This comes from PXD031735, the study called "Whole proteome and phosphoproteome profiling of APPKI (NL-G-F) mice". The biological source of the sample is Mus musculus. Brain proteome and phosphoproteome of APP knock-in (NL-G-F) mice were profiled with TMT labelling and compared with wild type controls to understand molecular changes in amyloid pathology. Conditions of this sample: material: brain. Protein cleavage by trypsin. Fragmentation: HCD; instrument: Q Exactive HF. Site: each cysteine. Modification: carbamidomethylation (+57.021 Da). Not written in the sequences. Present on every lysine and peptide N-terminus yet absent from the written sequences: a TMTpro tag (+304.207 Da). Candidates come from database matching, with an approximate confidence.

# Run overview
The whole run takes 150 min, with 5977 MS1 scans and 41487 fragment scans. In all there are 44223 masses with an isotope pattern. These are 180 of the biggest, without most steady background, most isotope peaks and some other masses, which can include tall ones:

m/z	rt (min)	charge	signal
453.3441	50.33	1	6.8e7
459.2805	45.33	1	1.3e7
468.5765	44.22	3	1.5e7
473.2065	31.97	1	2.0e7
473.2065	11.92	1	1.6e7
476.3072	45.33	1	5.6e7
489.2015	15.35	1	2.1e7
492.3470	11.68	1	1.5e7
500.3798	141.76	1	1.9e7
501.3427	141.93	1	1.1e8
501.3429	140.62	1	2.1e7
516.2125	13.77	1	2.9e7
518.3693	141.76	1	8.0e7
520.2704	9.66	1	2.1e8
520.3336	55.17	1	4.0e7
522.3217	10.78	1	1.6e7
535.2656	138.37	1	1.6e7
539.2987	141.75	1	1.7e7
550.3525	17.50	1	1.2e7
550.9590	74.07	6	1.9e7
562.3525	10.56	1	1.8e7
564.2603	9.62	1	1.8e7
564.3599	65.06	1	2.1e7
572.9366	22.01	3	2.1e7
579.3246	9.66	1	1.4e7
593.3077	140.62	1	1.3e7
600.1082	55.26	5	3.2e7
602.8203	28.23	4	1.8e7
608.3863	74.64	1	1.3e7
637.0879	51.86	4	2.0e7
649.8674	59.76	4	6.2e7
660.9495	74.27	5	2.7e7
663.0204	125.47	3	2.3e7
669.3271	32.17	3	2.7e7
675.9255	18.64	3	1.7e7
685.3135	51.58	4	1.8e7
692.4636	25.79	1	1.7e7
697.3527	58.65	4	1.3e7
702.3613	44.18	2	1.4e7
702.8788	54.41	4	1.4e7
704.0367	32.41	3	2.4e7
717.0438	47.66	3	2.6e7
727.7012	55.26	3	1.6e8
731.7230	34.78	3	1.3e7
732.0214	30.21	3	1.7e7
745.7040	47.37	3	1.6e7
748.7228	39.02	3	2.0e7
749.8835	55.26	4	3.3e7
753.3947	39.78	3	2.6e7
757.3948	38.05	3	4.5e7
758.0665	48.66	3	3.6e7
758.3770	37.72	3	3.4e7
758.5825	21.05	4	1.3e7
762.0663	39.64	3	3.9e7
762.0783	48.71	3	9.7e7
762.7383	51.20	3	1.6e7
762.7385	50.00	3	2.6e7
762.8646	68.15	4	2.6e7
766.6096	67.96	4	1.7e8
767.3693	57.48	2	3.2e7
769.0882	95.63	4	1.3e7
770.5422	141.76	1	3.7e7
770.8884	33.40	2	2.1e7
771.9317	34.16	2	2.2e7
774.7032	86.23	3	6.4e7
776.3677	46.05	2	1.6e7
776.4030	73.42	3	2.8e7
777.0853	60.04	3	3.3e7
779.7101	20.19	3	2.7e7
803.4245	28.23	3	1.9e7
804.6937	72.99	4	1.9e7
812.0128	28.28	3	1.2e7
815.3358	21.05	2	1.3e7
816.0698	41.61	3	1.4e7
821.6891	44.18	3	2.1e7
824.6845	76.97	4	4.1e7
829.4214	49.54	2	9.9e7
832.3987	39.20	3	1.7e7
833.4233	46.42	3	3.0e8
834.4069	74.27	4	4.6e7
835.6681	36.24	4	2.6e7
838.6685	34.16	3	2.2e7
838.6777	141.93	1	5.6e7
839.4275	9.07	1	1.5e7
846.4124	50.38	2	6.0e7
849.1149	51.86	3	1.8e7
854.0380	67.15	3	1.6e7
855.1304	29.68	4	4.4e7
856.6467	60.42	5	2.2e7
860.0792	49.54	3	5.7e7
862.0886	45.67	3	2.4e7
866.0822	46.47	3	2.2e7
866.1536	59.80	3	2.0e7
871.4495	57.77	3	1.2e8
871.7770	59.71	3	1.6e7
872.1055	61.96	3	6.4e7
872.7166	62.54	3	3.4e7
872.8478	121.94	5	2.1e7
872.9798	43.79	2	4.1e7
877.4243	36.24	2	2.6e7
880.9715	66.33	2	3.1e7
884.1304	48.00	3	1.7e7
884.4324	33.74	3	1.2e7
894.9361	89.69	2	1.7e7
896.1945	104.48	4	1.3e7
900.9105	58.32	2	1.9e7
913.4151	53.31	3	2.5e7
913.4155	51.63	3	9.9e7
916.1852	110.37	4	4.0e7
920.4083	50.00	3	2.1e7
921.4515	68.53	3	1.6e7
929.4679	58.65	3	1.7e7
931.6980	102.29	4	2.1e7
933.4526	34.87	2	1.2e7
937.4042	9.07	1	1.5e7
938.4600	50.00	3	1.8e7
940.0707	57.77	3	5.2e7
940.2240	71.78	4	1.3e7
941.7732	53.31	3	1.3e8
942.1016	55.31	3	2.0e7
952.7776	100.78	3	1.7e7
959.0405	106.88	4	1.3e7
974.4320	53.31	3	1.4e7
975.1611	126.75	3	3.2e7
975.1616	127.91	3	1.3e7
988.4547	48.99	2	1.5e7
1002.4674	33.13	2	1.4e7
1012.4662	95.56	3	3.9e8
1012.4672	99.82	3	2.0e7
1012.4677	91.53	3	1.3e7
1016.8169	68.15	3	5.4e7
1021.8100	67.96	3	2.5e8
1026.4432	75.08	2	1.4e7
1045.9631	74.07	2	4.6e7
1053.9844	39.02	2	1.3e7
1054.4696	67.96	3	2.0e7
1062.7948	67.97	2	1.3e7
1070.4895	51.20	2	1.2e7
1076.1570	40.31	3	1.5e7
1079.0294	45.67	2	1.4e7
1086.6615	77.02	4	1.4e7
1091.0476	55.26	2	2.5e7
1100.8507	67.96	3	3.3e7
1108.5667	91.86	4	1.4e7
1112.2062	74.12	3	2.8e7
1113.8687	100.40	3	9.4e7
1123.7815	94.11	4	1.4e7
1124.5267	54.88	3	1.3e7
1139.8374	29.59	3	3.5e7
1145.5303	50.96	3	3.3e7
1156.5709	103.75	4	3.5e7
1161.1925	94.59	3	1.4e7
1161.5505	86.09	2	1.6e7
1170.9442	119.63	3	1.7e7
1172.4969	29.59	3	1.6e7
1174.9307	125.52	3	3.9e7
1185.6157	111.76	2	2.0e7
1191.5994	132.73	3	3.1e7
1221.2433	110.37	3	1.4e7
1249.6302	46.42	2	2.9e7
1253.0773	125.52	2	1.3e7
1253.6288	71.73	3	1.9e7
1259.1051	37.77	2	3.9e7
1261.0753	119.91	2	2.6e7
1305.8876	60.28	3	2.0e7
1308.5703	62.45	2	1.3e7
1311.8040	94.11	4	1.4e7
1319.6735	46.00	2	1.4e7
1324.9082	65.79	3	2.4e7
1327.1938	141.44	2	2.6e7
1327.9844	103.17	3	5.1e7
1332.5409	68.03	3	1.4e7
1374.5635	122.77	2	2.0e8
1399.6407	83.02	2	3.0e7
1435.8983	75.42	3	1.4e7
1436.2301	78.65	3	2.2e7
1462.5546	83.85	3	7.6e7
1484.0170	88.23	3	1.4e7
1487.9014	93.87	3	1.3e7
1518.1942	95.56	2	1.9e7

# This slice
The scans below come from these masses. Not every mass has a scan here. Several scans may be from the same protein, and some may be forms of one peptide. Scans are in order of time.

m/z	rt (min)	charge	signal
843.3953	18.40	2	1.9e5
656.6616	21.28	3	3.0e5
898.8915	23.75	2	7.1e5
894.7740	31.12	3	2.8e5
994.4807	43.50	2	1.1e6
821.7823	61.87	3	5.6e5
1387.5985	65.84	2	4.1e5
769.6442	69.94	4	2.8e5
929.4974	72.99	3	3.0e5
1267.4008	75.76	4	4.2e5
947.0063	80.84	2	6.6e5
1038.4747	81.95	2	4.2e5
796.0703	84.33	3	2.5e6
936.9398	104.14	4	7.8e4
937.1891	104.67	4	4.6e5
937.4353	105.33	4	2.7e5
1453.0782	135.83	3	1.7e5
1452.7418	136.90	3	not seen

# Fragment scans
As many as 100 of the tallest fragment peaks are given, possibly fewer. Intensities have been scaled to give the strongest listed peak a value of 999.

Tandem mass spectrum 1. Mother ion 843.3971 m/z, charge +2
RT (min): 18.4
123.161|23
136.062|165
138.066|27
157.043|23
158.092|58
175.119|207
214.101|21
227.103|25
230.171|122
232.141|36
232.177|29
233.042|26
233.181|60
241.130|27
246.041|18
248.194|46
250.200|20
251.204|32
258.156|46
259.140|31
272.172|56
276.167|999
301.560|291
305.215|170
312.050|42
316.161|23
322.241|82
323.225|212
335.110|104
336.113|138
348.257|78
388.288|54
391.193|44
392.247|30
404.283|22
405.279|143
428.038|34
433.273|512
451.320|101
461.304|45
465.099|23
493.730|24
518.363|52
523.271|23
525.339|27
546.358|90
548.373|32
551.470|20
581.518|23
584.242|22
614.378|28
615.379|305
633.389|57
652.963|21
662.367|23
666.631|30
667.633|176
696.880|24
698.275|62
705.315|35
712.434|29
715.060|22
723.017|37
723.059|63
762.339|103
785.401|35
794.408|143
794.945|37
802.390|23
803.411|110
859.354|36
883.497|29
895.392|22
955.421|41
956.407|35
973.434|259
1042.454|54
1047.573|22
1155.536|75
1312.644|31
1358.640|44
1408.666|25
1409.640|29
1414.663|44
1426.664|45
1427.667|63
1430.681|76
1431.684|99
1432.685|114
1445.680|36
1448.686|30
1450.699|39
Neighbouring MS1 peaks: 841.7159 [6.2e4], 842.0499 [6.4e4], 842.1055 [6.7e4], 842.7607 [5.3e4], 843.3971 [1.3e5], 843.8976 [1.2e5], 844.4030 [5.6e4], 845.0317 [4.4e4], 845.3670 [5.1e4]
Shortlist:
1. QLS(ph)PNGGQEDTR (confidence 99%)
Peak annotations:
- 175.12: y(1)
- 276.17: y(2)
- 391.19: y(3)
- 705.32: y(6)
- 762.34: y(7)
- 973.43: y(9)
- 433.27: b(1)
- 546.36: b(2)
- 158.09: y(1)-NH3
- 258.16: y(2)-H2O
- 259.14: y(2)-NH3
- 859.35: y(8)-NH3
- 955.42: y(9)-H2O
- 956.41: y(9)-NH3
- 1042.45: y(10)-H3PO4
- 1155.54: y(11)-H3PO4
- 615.38: b(3)-H3PO4
- 712.43: b(4)-H3PO4
- 883.50: b(6)-H3PO4
- 1312.64: b(10)-H3PO4
- 405.28: a(1)
- 518.36: a(2)
- 794.41: precursor-H3PO4++
- 305.22: tag ion

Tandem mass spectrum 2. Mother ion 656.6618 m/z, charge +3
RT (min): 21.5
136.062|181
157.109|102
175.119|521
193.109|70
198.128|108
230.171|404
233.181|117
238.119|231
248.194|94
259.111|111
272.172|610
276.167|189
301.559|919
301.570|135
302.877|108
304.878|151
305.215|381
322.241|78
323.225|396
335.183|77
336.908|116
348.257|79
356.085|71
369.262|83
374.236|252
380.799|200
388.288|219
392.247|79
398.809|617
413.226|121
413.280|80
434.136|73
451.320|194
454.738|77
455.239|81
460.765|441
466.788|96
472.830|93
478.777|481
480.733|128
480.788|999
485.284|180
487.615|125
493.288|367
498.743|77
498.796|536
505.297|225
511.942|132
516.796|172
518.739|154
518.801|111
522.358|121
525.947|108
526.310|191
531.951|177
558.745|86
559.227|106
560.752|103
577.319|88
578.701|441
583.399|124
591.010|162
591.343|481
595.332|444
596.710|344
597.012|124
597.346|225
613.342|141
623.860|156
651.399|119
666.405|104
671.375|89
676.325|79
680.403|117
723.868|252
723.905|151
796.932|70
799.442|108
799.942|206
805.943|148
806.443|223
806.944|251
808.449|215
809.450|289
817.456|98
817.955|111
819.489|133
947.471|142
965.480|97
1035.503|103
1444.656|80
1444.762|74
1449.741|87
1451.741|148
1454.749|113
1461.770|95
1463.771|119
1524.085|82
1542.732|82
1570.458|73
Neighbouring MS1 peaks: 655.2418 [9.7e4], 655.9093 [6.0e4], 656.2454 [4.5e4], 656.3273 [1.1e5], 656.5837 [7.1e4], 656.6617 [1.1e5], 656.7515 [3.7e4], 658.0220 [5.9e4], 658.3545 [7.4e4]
Shortlist:
1. KS(ph)PSADS(ph)IHTR selected as M+1 (confidence 55%)
2. KS(ph)PS(ph)ADSIHTR selected as M+1 (confidence 25%)
3. another sequence or form (confidence 20%)
Peak annotations for the first candidate:
- 175.12: y(1)
- 276.17: y(2)
- 413.23: y(3)
- 526.31: y(4)
- 369.26: b(1)++
- 157.11: y(1)-H2O
- 595.33: y(5)-H3PO4
- 965.48: y(9)-H3PO4
- 305.22: tag ion

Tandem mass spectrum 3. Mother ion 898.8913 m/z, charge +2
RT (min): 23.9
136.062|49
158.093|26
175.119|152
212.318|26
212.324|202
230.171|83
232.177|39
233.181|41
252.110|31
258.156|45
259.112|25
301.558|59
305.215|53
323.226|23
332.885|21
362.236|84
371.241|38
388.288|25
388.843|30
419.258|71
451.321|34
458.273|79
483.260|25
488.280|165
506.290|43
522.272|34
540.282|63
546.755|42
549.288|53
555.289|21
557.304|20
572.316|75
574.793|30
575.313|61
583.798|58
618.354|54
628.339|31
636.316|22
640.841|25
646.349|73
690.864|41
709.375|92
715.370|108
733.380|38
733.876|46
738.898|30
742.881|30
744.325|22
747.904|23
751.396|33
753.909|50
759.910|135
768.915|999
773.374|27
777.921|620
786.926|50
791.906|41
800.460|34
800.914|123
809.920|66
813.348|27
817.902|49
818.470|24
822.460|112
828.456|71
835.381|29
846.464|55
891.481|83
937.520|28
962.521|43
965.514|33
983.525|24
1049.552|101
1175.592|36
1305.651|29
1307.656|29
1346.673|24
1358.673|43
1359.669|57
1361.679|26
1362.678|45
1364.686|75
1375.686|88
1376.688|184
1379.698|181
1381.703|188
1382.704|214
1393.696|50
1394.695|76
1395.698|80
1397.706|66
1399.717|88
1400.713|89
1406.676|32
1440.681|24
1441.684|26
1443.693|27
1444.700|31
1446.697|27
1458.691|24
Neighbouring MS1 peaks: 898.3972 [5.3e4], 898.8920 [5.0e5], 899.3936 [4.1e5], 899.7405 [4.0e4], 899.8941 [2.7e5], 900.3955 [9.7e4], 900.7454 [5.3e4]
Shortlist:
1. GGSS(ph)ASLHNS(ph)LM(ox)R (confidence 50%)
2. GGSS(ph)AS(ph)LHNSLM(ox)R (confidence 25%)
3. GGS(ph)SASLHNS(ph)LM(ox)R (confidence 10%)
4. another sequence or form (confidence 15%)
Peak annotations for the first candidate:
- 175.12: y(1)
- 362.24: b(1)
- 419.26: b(2)
- 506.29: b(3)
- 744.33: b(5)
- 158.09: y(1)-NH3
- 258.16: y(2)-CH4SO
- 371.24: y(3)-CH4SO
- 488.28: b(3)-H2O
- 575.31: b(4)-H3PO4
- 646.35: b(5)-H3PO4
- 733.38: b(6)-H3PO4
- 813.35: b(6)-H2O
- 846.46: b(7)-H3PO4
- 983.53: b(8)-H3PO4
- 549.29: b(9)-H3PO4++
- 305.22: tag ion

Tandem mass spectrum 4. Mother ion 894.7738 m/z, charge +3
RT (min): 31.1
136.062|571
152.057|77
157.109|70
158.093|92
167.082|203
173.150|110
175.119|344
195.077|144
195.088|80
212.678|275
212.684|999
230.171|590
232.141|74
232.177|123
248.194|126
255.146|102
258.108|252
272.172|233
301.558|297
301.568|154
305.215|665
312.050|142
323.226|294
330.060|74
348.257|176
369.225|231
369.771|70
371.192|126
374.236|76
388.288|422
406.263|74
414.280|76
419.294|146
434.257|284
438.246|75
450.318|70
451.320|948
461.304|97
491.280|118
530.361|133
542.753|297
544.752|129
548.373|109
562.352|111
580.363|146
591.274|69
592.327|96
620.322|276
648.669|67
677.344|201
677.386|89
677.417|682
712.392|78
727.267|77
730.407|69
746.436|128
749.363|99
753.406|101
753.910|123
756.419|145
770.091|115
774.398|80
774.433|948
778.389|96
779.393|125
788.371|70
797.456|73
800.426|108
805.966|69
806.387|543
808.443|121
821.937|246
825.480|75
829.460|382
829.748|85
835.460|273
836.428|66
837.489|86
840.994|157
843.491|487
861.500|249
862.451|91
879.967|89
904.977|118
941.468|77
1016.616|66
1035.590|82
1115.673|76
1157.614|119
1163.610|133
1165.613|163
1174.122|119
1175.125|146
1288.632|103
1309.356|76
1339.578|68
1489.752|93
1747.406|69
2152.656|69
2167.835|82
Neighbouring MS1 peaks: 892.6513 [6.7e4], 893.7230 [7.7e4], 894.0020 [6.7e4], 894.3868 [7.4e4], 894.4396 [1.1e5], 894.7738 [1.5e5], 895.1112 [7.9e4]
Shortlist:
1. EGEGEPKST(ph)HPS(ph)PEK selected as M+1 (confidence 50%)
2. EGEGEPKS(ph)THPS(ph)PEK selected as M+1 (confidence 45%)
Peak annotations for the first candidate:
- 451.32: y(1)
- 580.36: y(2)
- 677.42: y(3)
- 941.47: y(5)
- 434.26: b(1)
- 491.28: b(2)
- 620.32: b(3)
- 677.34: b(4)
- 806.39: b(5)
- 562.35: y(2)-H2O
- 746.44: y(4)-H3PO4
- 843.49: y(5)-H3PO4
- 788.37: b(5)-H2O
- 753.41: b(9)-H3PO4++
- 821.94: b(10)-H3PO4++
- 406.26: a(1)
- 592.33: a(3)
- 778.39: a(5)
- 305.22: tag ion
- 753.91: b(9)-H3PO4++ isotope
- 779.39: a(5) isotope

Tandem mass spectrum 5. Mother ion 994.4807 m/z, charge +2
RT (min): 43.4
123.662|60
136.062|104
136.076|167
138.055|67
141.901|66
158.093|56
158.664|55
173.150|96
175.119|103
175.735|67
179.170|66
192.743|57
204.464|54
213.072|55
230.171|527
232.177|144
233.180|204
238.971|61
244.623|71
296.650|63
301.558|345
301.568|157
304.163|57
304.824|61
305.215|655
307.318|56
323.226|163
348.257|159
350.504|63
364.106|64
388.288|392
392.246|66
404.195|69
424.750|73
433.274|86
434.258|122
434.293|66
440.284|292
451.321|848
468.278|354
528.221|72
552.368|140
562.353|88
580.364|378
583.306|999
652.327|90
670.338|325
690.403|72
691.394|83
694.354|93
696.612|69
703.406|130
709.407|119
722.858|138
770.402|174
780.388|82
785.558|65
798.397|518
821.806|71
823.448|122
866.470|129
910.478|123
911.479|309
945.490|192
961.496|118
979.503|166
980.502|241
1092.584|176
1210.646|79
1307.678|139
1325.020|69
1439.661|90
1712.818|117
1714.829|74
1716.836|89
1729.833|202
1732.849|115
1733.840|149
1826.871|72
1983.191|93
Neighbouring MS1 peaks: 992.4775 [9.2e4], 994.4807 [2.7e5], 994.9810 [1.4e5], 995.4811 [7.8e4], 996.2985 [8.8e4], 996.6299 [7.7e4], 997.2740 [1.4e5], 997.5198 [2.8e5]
Shortlist:
1. YDSQLS(ph)SNEEK (confidence 98%)
Peak annotations:
- 451.32: y(1)
- 580.36: y(2)
- 709.41: y(3)
- 823.45: y(4)
- 910.48: y(5)
- 468.28: b(1)
- 583.31: b(2)
- 670.34: b(3)
- 798.40: b(4)
- 911.48: b(5)
- 434.29: y(1)-NH3
- 562.35: y(2)-H2O
- 691.39: y(3)-H2O
- 979.50: y(6)-H3PO4
- 1092.58: y(7)-H3PO4
- 1307.68: y(9)-H3PO4
- 652.33: b(3)-H2O
- 780.39: b(4)-H2O
- 980.50: b(6)-H3PO4
- 1439.66: b(10)-H3PO4
- 440.28: a(1)
- 770.40: a(4)
- 945.49: precursor-H3PO4++
- 136.08: immonium Y
- 305.22: tag ion

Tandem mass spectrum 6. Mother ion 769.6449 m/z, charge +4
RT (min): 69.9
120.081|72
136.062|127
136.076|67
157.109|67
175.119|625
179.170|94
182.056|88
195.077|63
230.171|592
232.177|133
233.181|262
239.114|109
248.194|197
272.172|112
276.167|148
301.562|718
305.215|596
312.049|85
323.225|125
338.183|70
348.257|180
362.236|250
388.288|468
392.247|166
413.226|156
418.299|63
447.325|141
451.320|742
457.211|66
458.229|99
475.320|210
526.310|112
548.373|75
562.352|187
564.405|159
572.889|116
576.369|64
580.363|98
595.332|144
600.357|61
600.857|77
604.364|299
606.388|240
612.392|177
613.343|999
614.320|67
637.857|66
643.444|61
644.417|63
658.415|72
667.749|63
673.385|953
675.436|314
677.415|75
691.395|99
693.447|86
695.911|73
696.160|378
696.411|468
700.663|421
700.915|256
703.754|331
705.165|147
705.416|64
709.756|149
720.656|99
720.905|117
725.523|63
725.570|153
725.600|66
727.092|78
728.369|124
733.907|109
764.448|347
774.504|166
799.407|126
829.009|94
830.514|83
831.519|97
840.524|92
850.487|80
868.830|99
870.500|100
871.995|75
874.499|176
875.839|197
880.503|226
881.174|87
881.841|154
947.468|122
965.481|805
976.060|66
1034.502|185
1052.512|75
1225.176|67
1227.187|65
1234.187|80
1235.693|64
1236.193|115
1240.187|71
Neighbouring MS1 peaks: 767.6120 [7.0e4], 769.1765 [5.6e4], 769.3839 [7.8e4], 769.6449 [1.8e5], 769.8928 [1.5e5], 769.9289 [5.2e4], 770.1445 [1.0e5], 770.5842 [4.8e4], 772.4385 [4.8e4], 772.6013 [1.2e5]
Shortlist:
1. GLES(ph)PLKKS(ph)PS(ph)ADSIHTR (confidence 85%)
2. another sequence or form (confidence 15%)
Peak annotations:
- 175.12: y(1)
- 276.17: y(2)
- 413.23: y(3)
- 526.31: y(4)
- 613.34: y(5)
- 728.37: y(6)
- 799.41: y(7)
- 362.24: b(1)
- 475.32: b(2)
- 604.36: b(3)
- 157.11: y(1)-H2O
- 595.33: y(5)-H2O
- 965.48: y(9)-H3PO4
- 673.39: b(4)-H3PO4
- 658.42: b(7)-H3PO4++
- 447.33: a(2)
- 576.37: a(3)
- 338.18: internal SIH
- 643.44: internal PLK
- 305.22: tag ion

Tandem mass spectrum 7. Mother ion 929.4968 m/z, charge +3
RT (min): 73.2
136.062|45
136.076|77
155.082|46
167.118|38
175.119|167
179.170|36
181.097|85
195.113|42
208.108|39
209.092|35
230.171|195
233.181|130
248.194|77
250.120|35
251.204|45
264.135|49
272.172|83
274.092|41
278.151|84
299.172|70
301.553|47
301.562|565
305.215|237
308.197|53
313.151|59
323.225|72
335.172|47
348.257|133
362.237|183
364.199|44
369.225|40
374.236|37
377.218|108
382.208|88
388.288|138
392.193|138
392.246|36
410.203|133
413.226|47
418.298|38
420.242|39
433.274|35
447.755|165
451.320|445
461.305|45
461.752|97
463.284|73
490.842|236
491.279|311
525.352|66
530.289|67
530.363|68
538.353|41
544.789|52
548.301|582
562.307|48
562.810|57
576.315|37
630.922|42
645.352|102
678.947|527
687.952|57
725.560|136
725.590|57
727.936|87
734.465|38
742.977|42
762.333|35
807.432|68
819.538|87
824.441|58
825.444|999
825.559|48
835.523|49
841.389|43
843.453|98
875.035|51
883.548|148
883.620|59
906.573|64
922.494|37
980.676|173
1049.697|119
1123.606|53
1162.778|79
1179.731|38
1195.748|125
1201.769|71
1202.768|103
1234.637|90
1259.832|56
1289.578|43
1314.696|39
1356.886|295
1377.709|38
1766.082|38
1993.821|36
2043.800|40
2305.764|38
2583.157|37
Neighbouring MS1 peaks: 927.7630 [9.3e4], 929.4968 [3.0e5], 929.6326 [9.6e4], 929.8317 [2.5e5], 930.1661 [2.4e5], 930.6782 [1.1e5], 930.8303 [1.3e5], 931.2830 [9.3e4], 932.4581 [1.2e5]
Shortlist:
1. GEGPPT(ph)PPSQPPLS(ph)PKK (confidence 99%)
Peak annotations:
- 451.32: y(1)
- 883.62: y(2)
- 980.68: y(3)
- 490.84: y(3)++
- 727.94: y(7)++
- 362.24: b(1)
- 491.28: b(2)
- 548.30: b(3)
- 645.35: b(4)
- 1049.70: y(4)-H3PO4
- 525.35: y(4)-H3PO4++
- 1162.78: y(5)-H3PO4
- 1259.83: y(6)-H3PO4
- 1356.89: y(7)-H3PO4
- 678.95: y(7)-H3PO4++
- 742.98: y(8)-H3PO4++
- 1766.08: y(11)-H3PO4
- 883.55: y(11)-H3PO4++
- 530.29: b(3)-H2O
- 825.44: b(6)-H3PO4
- 922.49: b(7)-H3PO4
- 1234.64: b(10)-H3PO4
- 463.28: a(2)
- 155.08: internal GP
- 167.12: internal PP-CO
- 195.11: internal PP
- 308.20: internal PPL
- 313.15: internal PSQ
- 410.20: internal PPSQ
- 530.36: internal PK
- 305.22: tag ion

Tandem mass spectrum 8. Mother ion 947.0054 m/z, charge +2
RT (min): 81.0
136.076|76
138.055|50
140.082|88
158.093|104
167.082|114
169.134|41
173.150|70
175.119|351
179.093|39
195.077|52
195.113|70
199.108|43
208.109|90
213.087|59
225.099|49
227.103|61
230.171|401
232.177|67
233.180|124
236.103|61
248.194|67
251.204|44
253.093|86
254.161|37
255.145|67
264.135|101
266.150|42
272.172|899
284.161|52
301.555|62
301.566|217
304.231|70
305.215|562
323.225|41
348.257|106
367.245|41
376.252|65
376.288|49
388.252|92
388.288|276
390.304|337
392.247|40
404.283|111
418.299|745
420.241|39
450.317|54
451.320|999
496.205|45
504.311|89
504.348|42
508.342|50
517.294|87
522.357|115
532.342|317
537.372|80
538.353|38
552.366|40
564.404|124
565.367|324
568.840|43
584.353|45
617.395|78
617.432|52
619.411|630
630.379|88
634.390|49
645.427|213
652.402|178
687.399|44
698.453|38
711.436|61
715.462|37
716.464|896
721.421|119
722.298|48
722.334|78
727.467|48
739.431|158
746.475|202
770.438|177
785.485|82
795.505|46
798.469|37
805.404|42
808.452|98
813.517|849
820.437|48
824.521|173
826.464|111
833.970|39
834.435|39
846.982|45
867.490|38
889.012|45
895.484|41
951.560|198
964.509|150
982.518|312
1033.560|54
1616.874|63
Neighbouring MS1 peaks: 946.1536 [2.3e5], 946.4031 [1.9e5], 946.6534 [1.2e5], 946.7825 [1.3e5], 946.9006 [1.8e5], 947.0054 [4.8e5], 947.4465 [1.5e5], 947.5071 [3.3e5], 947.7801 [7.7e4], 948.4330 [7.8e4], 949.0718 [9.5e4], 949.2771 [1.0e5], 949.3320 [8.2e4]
Shortlist:
1. LFSSSSS(ph)PPPAK (confidence 80%)
2. LFSSSS(ph)SPPPAK (confidence 15%)
Peak annotations for the first candidate:
- 451.32: y(1)
- 522.36: y(2)
- 619.41: y(3)
- 716.46: y(4)
- 813.52: y(5)
- 418.30: b(1)
- 565.37: b(2)
- 652.40: b(3)
- 739.43: b(4)
- 826.46: b(5)
- 504.35: y(2)-H2O
- 698.45: y(4)-H2O
- 634.39: b(3)-H2O
- 721.42: b(4)-H2O
- 808.45: b(5)-H2O
- 895.48: b(6)-H2O
- 982.52: b(7)-H3PO4
- 390.30: a(1)
- 537.37: a(2)
- 711.44: a(4)
- 798.47: a(5)
- 195.11: internal PP
- 266.15: internal PPA
- 305.22: tag ion

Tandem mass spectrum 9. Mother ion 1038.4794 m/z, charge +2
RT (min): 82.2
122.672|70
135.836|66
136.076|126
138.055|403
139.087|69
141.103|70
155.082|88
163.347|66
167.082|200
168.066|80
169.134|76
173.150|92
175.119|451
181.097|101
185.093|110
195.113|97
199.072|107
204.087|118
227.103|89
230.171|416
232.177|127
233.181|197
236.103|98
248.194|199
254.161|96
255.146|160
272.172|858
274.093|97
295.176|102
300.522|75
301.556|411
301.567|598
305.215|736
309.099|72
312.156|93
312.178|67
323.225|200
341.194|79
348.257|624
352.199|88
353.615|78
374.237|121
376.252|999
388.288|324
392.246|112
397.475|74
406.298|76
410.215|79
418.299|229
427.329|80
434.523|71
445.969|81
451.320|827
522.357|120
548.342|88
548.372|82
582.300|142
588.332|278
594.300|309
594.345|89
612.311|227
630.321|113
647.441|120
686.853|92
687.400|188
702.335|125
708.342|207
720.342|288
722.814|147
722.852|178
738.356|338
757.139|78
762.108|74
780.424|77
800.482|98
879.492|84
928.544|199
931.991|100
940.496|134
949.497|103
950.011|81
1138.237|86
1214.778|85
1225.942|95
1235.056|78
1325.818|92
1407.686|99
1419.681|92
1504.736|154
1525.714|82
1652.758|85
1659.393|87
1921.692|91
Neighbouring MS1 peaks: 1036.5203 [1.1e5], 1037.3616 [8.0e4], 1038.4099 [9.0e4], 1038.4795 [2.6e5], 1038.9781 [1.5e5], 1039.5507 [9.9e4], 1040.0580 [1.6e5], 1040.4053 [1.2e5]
Shortlist:
1. APDVLQVDGS(ph)PSSS(ph)PR (confidence 85%)
2. another sequence or form (confidence 15%)
Peak annotations:
- 175.12: y(1)
- 272.17: y(2)
- 376.25: b(1)
- 588.33: b(3)
- 687.40: b(4)
- 800.48: b(5)
- 928.54: b(6)
- 254.16: y(2)-H2O
- 255.15: y(2)-NH3
- 341.19: y(3)-H3PO4
- 612.31: y(6)-H3PO4
- 348.26: a(1)
- 312.16: internal PDV
- 305.22: tag ion

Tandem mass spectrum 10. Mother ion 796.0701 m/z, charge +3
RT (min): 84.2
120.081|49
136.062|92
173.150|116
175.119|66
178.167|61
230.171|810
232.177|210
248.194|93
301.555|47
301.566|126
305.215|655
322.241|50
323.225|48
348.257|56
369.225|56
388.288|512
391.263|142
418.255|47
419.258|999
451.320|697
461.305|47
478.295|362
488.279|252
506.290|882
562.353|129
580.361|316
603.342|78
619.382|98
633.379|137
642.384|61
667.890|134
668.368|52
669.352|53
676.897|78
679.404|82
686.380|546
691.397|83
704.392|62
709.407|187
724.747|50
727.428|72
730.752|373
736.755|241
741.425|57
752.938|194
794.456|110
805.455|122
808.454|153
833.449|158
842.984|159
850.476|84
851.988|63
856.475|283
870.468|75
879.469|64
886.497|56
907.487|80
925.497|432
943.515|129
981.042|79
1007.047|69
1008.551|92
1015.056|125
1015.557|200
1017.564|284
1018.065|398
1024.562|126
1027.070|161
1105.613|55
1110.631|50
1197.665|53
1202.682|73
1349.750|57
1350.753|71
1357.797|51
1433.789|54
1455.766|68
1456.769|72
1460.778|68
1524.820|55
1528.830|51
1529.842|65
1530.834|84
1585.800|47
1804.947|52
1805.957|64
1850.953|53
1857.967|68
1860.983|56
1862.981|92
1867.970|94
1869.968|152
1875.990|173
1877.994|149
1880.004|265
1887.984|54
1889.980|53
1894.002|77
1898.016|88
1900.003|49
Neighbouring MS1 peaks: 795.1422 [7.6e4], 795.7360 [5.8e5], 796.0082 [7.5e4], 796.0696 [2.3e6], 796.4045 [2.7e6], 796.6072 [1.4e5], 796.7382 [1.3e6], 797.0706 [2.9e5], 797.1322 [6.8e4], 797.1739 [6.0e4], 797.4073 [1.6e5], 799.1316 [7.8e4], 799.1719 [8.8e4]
Shortlist:
1. NSPT(ph)FKS(ph)FEEK (confidence 95%)
Peak annotations:
- 451.32: y(1)
- 580.36: y(2)
- 709.41: y(3)
- 856.48: y(4)
- 1455.77: y(6)
- 419.26: b(1)
- 506.29: b(2)
- 603.34: b(3)
- 562.35: y(2)-H2O
- 691.40: y(3)-H2O
- 925.50: y(5)-H3PO4
- 1357.80: y(6)-H3PO4
- 679.40: y(6)-H3PO4++
- 752.94: y(7)-H3PO4++
- 1869.97: y(10)-H3PO4
- 488.28: b(2)-H2O
- 686.38: b(4)-H3PO4
- 833.45: b(5)-H3PO4
- 633.38: b(6)-H3PO4++
- 391.26: a(1)
- 478.30: a(2)
- 120.08: immonium F
- 305.22: tag ion
- 1456.77: y(6) isotope

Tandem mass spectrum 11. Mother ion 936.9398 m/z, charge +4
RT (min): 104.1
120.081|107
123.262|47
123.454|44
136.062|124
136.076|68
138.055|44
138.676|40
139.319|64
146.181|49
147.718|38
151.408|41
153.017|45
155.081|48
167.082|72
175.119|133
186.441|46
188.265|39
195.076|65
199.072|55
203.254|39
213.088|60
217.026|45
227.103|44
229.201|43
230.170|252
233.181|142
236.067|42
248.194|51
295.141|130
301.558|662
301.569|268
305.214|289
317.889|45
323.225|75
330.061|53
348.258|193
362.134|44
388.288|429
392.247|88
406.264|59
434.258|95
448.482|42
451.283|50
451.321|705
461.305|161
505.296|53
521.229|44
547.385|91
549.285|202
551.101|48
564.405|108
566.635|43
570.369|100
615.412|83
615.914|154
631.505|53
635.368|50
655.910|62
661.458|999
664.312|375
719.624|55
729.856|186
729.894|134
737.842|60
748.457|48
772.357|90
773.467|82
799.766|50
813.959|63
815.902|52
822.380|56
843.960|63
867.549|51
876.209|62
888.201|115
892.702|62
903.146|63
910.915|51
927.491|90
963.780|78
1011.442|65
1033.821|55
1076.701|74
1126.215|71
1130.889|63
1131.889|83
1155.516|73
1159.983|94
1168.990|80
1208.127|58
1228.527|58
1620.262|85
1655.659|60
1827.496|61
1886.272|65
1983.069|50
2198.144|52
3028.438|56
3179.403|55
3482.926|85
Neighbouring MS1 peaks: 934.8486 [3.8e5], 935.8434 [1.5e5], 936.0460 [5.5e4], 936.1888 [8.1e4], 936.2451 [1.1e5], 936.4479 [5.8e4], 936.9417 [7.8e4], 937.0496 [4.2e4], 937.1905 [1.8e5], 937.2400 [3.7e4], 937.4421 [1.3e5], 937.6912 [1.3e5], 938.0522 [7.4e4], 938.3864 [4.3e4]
Shortlist:
1. EDDGTFGEYRS(ph)FES(ph)DAEDHKPLK (confidence 95%)
Peak annotations:
- 451.32: y(1)
- 564.41: y(2)
- 661.46: y(3)
- 547.39: y(4)++
- 615.91: y(5)++
- 773.47: y(8)++
- 434.26: b(1)
- 549.29: b(2)
- 664.31: b(3)
- 822.38: b(5)
- 1155.52: b(8)
- 737.84: b(10)++
- 772.36: b(11)-H3PO4++
- 406.26: a(1)
- 120.08: immonium F
- 136.08: immonium Y
- 305.21: tag ion

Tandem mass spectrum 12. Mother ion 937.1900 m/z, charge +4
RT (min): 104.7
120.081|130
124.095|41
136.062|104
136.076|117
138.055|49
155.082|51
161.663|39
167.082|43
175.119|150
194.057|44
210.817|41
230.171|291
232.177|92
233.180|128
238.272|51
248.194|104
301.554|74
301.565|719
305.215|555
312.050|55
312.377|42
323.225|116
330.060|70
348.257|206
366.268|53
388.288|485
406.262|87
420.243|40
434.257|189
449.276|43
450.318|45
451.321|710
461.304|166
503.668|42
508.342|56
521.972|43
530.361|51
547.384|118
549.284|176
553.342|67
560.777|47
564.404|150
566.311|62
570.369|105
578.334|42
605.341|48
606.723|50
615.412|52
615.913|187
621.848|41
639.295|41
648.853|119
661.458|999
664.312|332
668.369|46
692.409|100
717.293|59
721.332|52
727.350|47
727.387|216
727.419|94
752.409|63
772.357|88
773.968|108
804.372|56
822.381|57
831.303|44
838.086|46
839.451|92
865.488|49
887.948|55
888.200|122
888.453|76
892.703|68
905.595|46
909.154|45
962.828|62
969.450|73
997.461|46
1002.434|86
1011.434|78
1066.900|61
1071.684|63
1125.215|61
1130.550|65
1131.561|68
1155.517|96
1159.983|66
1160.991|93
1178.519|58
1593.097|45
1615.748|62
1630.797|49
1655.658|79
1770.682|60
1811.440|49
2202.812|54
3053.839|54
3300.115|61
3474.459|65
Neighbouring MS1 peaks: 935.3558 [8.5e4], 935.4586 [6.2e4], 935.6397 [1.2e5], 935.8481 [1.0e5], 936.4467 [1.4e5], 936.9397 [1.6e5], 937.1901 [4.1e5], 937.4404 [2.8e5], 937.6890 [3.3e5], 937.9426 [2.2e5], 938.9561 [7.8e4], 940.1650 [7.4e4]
Shortlist:
1. EDDGTFGEYRS(ph)FES(ph)DAEDHKPLK selected as M+1 (confidence 90%)
2. EDDGTFGEY(ph)RSFES(ph)DAEDHKPLK selected as M+1 (confidence 5%)
Peak annotations for the first candidate:
- 451.32: y(1)
- 564.40: y(2)
- 661.46: y(3)
- 547.38: y(4)++
- 615.91: y(5)++
- 434.26: b(1)
- 549.28: b(2)
- 664.31: b(3)
- 721.33: b(4)
- 822.38: b(5)
- 969.45: b(6)
- 1155.52: b(8)
- 865.49: y(10)-H3PO4++
- 804.37: b(5)-H2O
- 772.36: b(11)-H3PO4++
- 406.26: a(1)
- 120.08: immonium F
- 136.08: immonium Y
- 305.22: tag ion

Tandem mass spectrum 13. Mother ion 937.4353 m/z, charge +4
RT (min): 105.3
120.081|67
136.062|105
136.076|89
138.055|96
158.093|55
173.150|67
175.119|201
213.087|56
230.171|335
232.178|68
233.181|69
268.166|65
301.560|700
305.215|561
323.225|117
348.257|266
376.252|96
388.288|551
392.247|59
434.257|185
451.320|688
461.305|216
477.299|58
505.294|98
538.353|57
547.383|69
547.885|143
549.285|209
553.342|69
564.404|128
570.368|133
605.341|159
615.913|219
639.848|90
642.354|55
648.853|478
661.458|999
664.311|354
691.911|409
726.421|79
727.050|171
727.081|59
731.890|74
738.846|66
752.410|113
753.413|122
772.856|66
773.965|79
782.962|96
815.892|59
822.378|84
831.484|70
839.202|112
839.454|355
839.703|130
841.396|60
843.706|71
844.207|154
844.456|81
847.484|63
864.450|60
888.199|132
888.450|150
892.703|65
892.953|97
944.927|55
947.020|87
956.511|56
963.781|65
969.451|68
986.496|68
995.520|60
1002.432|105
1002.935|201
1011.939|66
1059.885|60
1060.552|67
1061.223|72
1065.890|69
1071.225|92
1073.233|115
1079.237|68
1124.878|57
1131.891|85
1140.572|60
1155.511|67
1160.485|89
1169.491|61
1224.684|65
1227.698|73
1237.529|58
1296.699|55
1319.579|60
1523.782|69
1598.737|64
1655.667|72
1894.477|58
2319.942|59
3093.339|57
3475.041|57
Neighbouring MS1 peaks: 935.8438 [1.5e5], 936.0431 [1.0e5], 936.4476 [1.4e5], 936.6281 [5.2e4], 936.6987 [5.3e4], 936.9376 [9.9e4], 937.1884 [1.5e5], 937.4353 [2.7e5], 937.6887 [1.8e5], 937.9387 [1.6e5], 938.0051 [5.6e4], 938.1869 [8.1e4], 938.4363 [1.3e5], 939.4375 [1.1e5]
Shortlist:
1. EDDGTFGEYRS(ph)FES(ph)DAEDHKPLK selected as M+2 (confidence 45%)
2. EDDGTFGEY(ph)RSFES(ph)DAEDHKPLK selected as M+2 (confidence 20%)
3. EDDGTFGEY(ph)RS(ph)FESDAEDHKPLK selected as M+2 (confidence 20%)
Peak annotations for the first candidate:
- 451.32: y(1)
- 564.40: y(2)
- 661.46: y(3)
- 547.38: y(4)++
- 615.91: y(5)++
- 1598.74: y(21)++
- 434.26: b(1)
- 549.29: b(2)
- 664.31: b(3)
- 822.38: b(5)
- 969.45: b(6)
- 1155.51: b(8)
- 120.08: immonium F
- 136.08: immonium Y
- 305.22: tag ion
- 547.89: y(4)++ isotope

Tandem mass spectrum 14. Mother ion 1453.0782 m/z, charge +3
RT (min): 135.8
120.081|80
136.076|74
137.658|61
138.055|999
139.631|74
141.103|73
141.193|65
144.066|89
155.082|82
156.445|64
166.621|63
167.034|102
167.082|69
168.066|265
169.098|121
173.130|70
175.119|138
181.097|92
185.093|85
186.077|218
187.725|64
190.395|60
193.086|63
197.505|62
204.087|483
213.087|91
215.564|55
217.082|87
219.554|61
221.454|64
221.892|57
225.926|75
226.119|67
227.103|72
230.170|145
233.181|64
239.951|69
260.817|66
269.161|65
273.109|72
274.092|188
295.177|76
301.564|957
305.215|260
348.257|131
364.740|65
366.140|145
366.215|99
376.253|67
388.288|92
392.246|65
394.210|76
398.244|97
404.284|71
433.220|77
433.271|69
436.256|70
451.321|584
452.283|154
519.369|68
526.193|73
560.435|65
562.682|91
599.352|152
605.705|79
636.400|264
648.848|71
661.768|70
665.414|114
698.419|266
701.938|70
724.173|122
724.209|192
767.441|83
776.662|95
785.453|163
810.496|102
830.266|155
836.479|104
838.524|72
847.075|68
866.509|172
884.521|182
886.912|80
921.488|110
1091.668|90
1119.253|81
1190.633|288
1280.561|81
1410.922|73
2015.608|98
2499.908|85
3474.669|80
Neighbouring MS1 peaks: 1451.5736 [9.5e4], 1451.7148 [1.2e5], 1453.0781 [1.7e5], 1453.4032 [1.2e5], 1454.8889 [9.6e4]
Shortlist:
1. FFVSVPGNVLATLNGSVLDS(ph)PSEGPGPAAPAADAEGQK selected as M+2 (confidence 35%)
2. FFVSVPGNVLATLNGS(ph)VLDSPSEGPGPAAPAADAEGQK selected as M+2 (confidence 10%)
3. FFVSVPGNVLATLNGSVLDSPS(ph)EGPGPAAPAADAEGQK selected as M+2 (confidence 10%)
4. FFVSVPGNVLAT(ph)LNGSVLDSPSEGPGPAAPAADAEGQK selected as M+2 (confidence 5%)
5. another sequence or form (confidence 40%)
Peak annotations for the first candidate:
- 451.32: y(1)
- 636.40: y(3)
- 836.48: y(5)
- 1190.63: y(9)
- 452.28: b(1)
- 599.35: b(2)
- 698.42: b(3)
- 785.45: b(4)
- 884.52: b(5)
- 767.44: b(4)-H2O
- 866.51: b(5)-H2O
- 226.12: internal GPA
- 394.21: internal PGPAA
- 120.08: immonium F
- 305.22: tag ion

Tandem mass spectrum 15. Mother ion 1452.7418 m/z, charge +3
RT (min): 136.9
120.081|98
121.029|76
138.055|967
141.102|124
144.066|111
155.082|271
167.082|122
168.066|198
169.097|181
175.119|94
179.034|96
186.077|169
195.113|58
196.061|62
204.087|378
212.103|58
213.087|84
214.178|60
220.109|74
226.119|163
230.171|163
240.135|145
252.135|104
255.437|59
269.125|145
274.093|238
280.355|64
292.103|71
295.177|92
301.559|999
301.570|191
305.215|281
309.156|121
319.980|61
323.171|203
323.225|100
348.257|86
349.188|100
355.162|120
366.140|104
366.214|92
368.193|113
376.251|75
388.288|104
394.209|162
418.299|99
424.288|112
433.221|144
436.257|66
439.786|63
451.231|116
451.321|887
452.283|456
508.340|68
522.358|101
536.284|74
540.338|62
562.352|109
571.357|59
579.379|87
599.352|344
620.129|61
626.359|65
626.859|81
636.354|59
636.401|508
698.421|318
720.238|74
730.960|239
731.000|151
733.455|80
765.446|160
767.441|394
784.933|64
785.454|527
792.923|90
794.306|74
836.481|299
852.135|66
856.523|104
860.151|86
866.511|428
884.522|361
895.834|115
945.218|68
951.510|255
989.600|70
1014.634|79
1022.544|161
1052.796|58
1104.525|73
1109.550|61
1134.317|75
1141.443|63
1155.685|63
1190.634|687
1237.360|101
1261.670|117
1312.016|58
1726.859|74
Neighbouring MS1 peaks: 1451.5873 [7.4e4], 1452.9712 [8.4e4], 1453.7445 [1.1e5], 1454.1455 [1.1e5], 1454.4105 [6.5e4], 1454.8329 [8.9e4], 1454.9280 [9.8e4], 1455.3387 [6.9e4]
Shortlist:
1. FFVSVPGNVLATLNGSVLDS(ph)PSEGPGPAAPAADAEGQK selected as M+1 (confidence 35%)
2. FFVSVPGNVLAT(ph)LN(deam)GSVLDSPSEGPGPAAPAADAEGQK (confidence 20%)
3. FFVSVPGNVLAT(ph)LNGSVLDSPSEGPGPAAPAADAEGQK selected as M+1 (confidence 15%)
4. FFVSVPGNVLATLNGSVLDSPS(ph)EGPGPAAPAADAEGQK selected as M+1 (confidence 10%)
5. another sequence or form (confidence 20%)
Peak annotations for the first candidate:
- 451.32: y(1)
- 579.38: y(2)
- 636.40: y(3)
- 765.45: y(4)
- 836.48: y(5)
- 951.51: y(6)
- 1022.54: y(7)
- 1190.63: y(9)
- 1261.67: y(10)
- 452.28: b(1)
- 599.35: b(2)
- 698.42: b(3)
- 785.45: b(4)
- 884.52: b(5)
- 562.35: y(2)-NH3
- 767.44: b(4)-H2O
- 866.51: b(5)-H2O
- 424.29: a(1)
- 571.36: a(2)
- 856.52: a(5)
- 212.10: internal GPG
- 226.12: internal GPA
- 240.14: internal PAA
- 252.14: internal PGP
- 269.13: internal PGN
- 309.16: internal GPGP
- 323.17: internal PGPA
- 355.16: internal PAAD
- 368.19: internal VPGN
- 394.21: internal PGPAA
- 120.08: immonium F
- 305.22: tag ion

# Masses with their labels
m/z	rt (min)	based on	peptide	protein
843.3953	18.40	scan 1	QLS(ph)PNGGQEDTR	Mapk8ip3
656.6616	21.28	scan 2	KS(ph)PSADS(ph)IHTR selected as M+1 (uncertain)	Inpp5f, if the peptide is right
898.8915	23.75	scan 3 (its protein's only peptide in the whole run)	GGSS(ph)ASLHNS(ph)LM(ox)R (site uncertain)	Slc24a2 (rests on one peptide)
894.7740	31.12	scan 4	EGEGEPKST(ph)HPS(ph)PEK selected as M+1 (site uncertain)	Mapk8ip3
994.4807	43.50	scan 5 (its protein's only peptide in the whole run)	YDSQLS(ph)SNEEK	Slc39a6 (rests on one peptide)
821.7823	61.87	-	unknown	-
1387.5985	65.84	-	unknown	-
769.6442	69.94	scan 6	GLES(ph)PLKKS(ph)PS(ph)ADSIHTR	Inpp5f
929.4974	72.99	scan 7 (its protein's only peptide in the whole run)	GEGPPT(ph)PPSQPPLS(ph)PKK	Inpp5d (rests on one peptide)
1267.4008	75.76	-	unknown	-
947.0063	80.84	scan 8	LFSSSSS(ph)PPPAK (site uncertain)	Mapk8ip3
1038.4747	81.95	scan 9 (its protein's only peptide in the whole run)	APDVLQVDGS(ph)PSSS(ph)PR	Cux1 (rests on one peptide)
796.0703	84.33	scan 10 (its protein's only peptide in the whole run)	NSPT(ph)FKS(ph)FEEK	Tpd52 (rests on one peptide)
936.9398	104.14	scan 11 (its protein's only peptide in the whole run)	EDDGTFGEYRS(ph)FES(ph)DAEDHKPLK	Nrcam (rests on one peptide)
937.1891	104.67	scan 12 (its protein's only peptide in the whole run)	EDDGTFGEYRS(ph)FES(ph)DAEDHKPLK selected as M+1 (site uncertain)	Nrcam (rests on one peptide)
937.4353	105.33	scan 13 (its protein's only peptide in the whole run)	EDDGTFGEYRS(ph)FES(ph)DAEDHKPLK selected as M+2 (site uncertain)	Nrcam (rests on one peptide)
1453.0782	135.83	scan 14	FFVSVPGNVLATLNGSVLDS(ph)PSEGPGPAAPAADAEGQK selected as M+2 (only a guess)	Mapk8ip3, if the peptide is right
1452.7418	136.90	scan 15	FFVSVPGNVLATLNGSVLDS(ph)PSEGPGPAAPAADAEGQK selected as M+1 (only a guess)	Mapk8ip3, if the peptide is right

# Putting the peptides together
- Scans 1, 4 and 8: 3 peptides of C-Jun-amino-terminal kinase-interacting protein 3 (Mapk8ip3, Q9ESN9). These scans cover residues 580-591, 675-686 and 744-758 of its 1337 residues. Scans 14 and 15 may belong here too.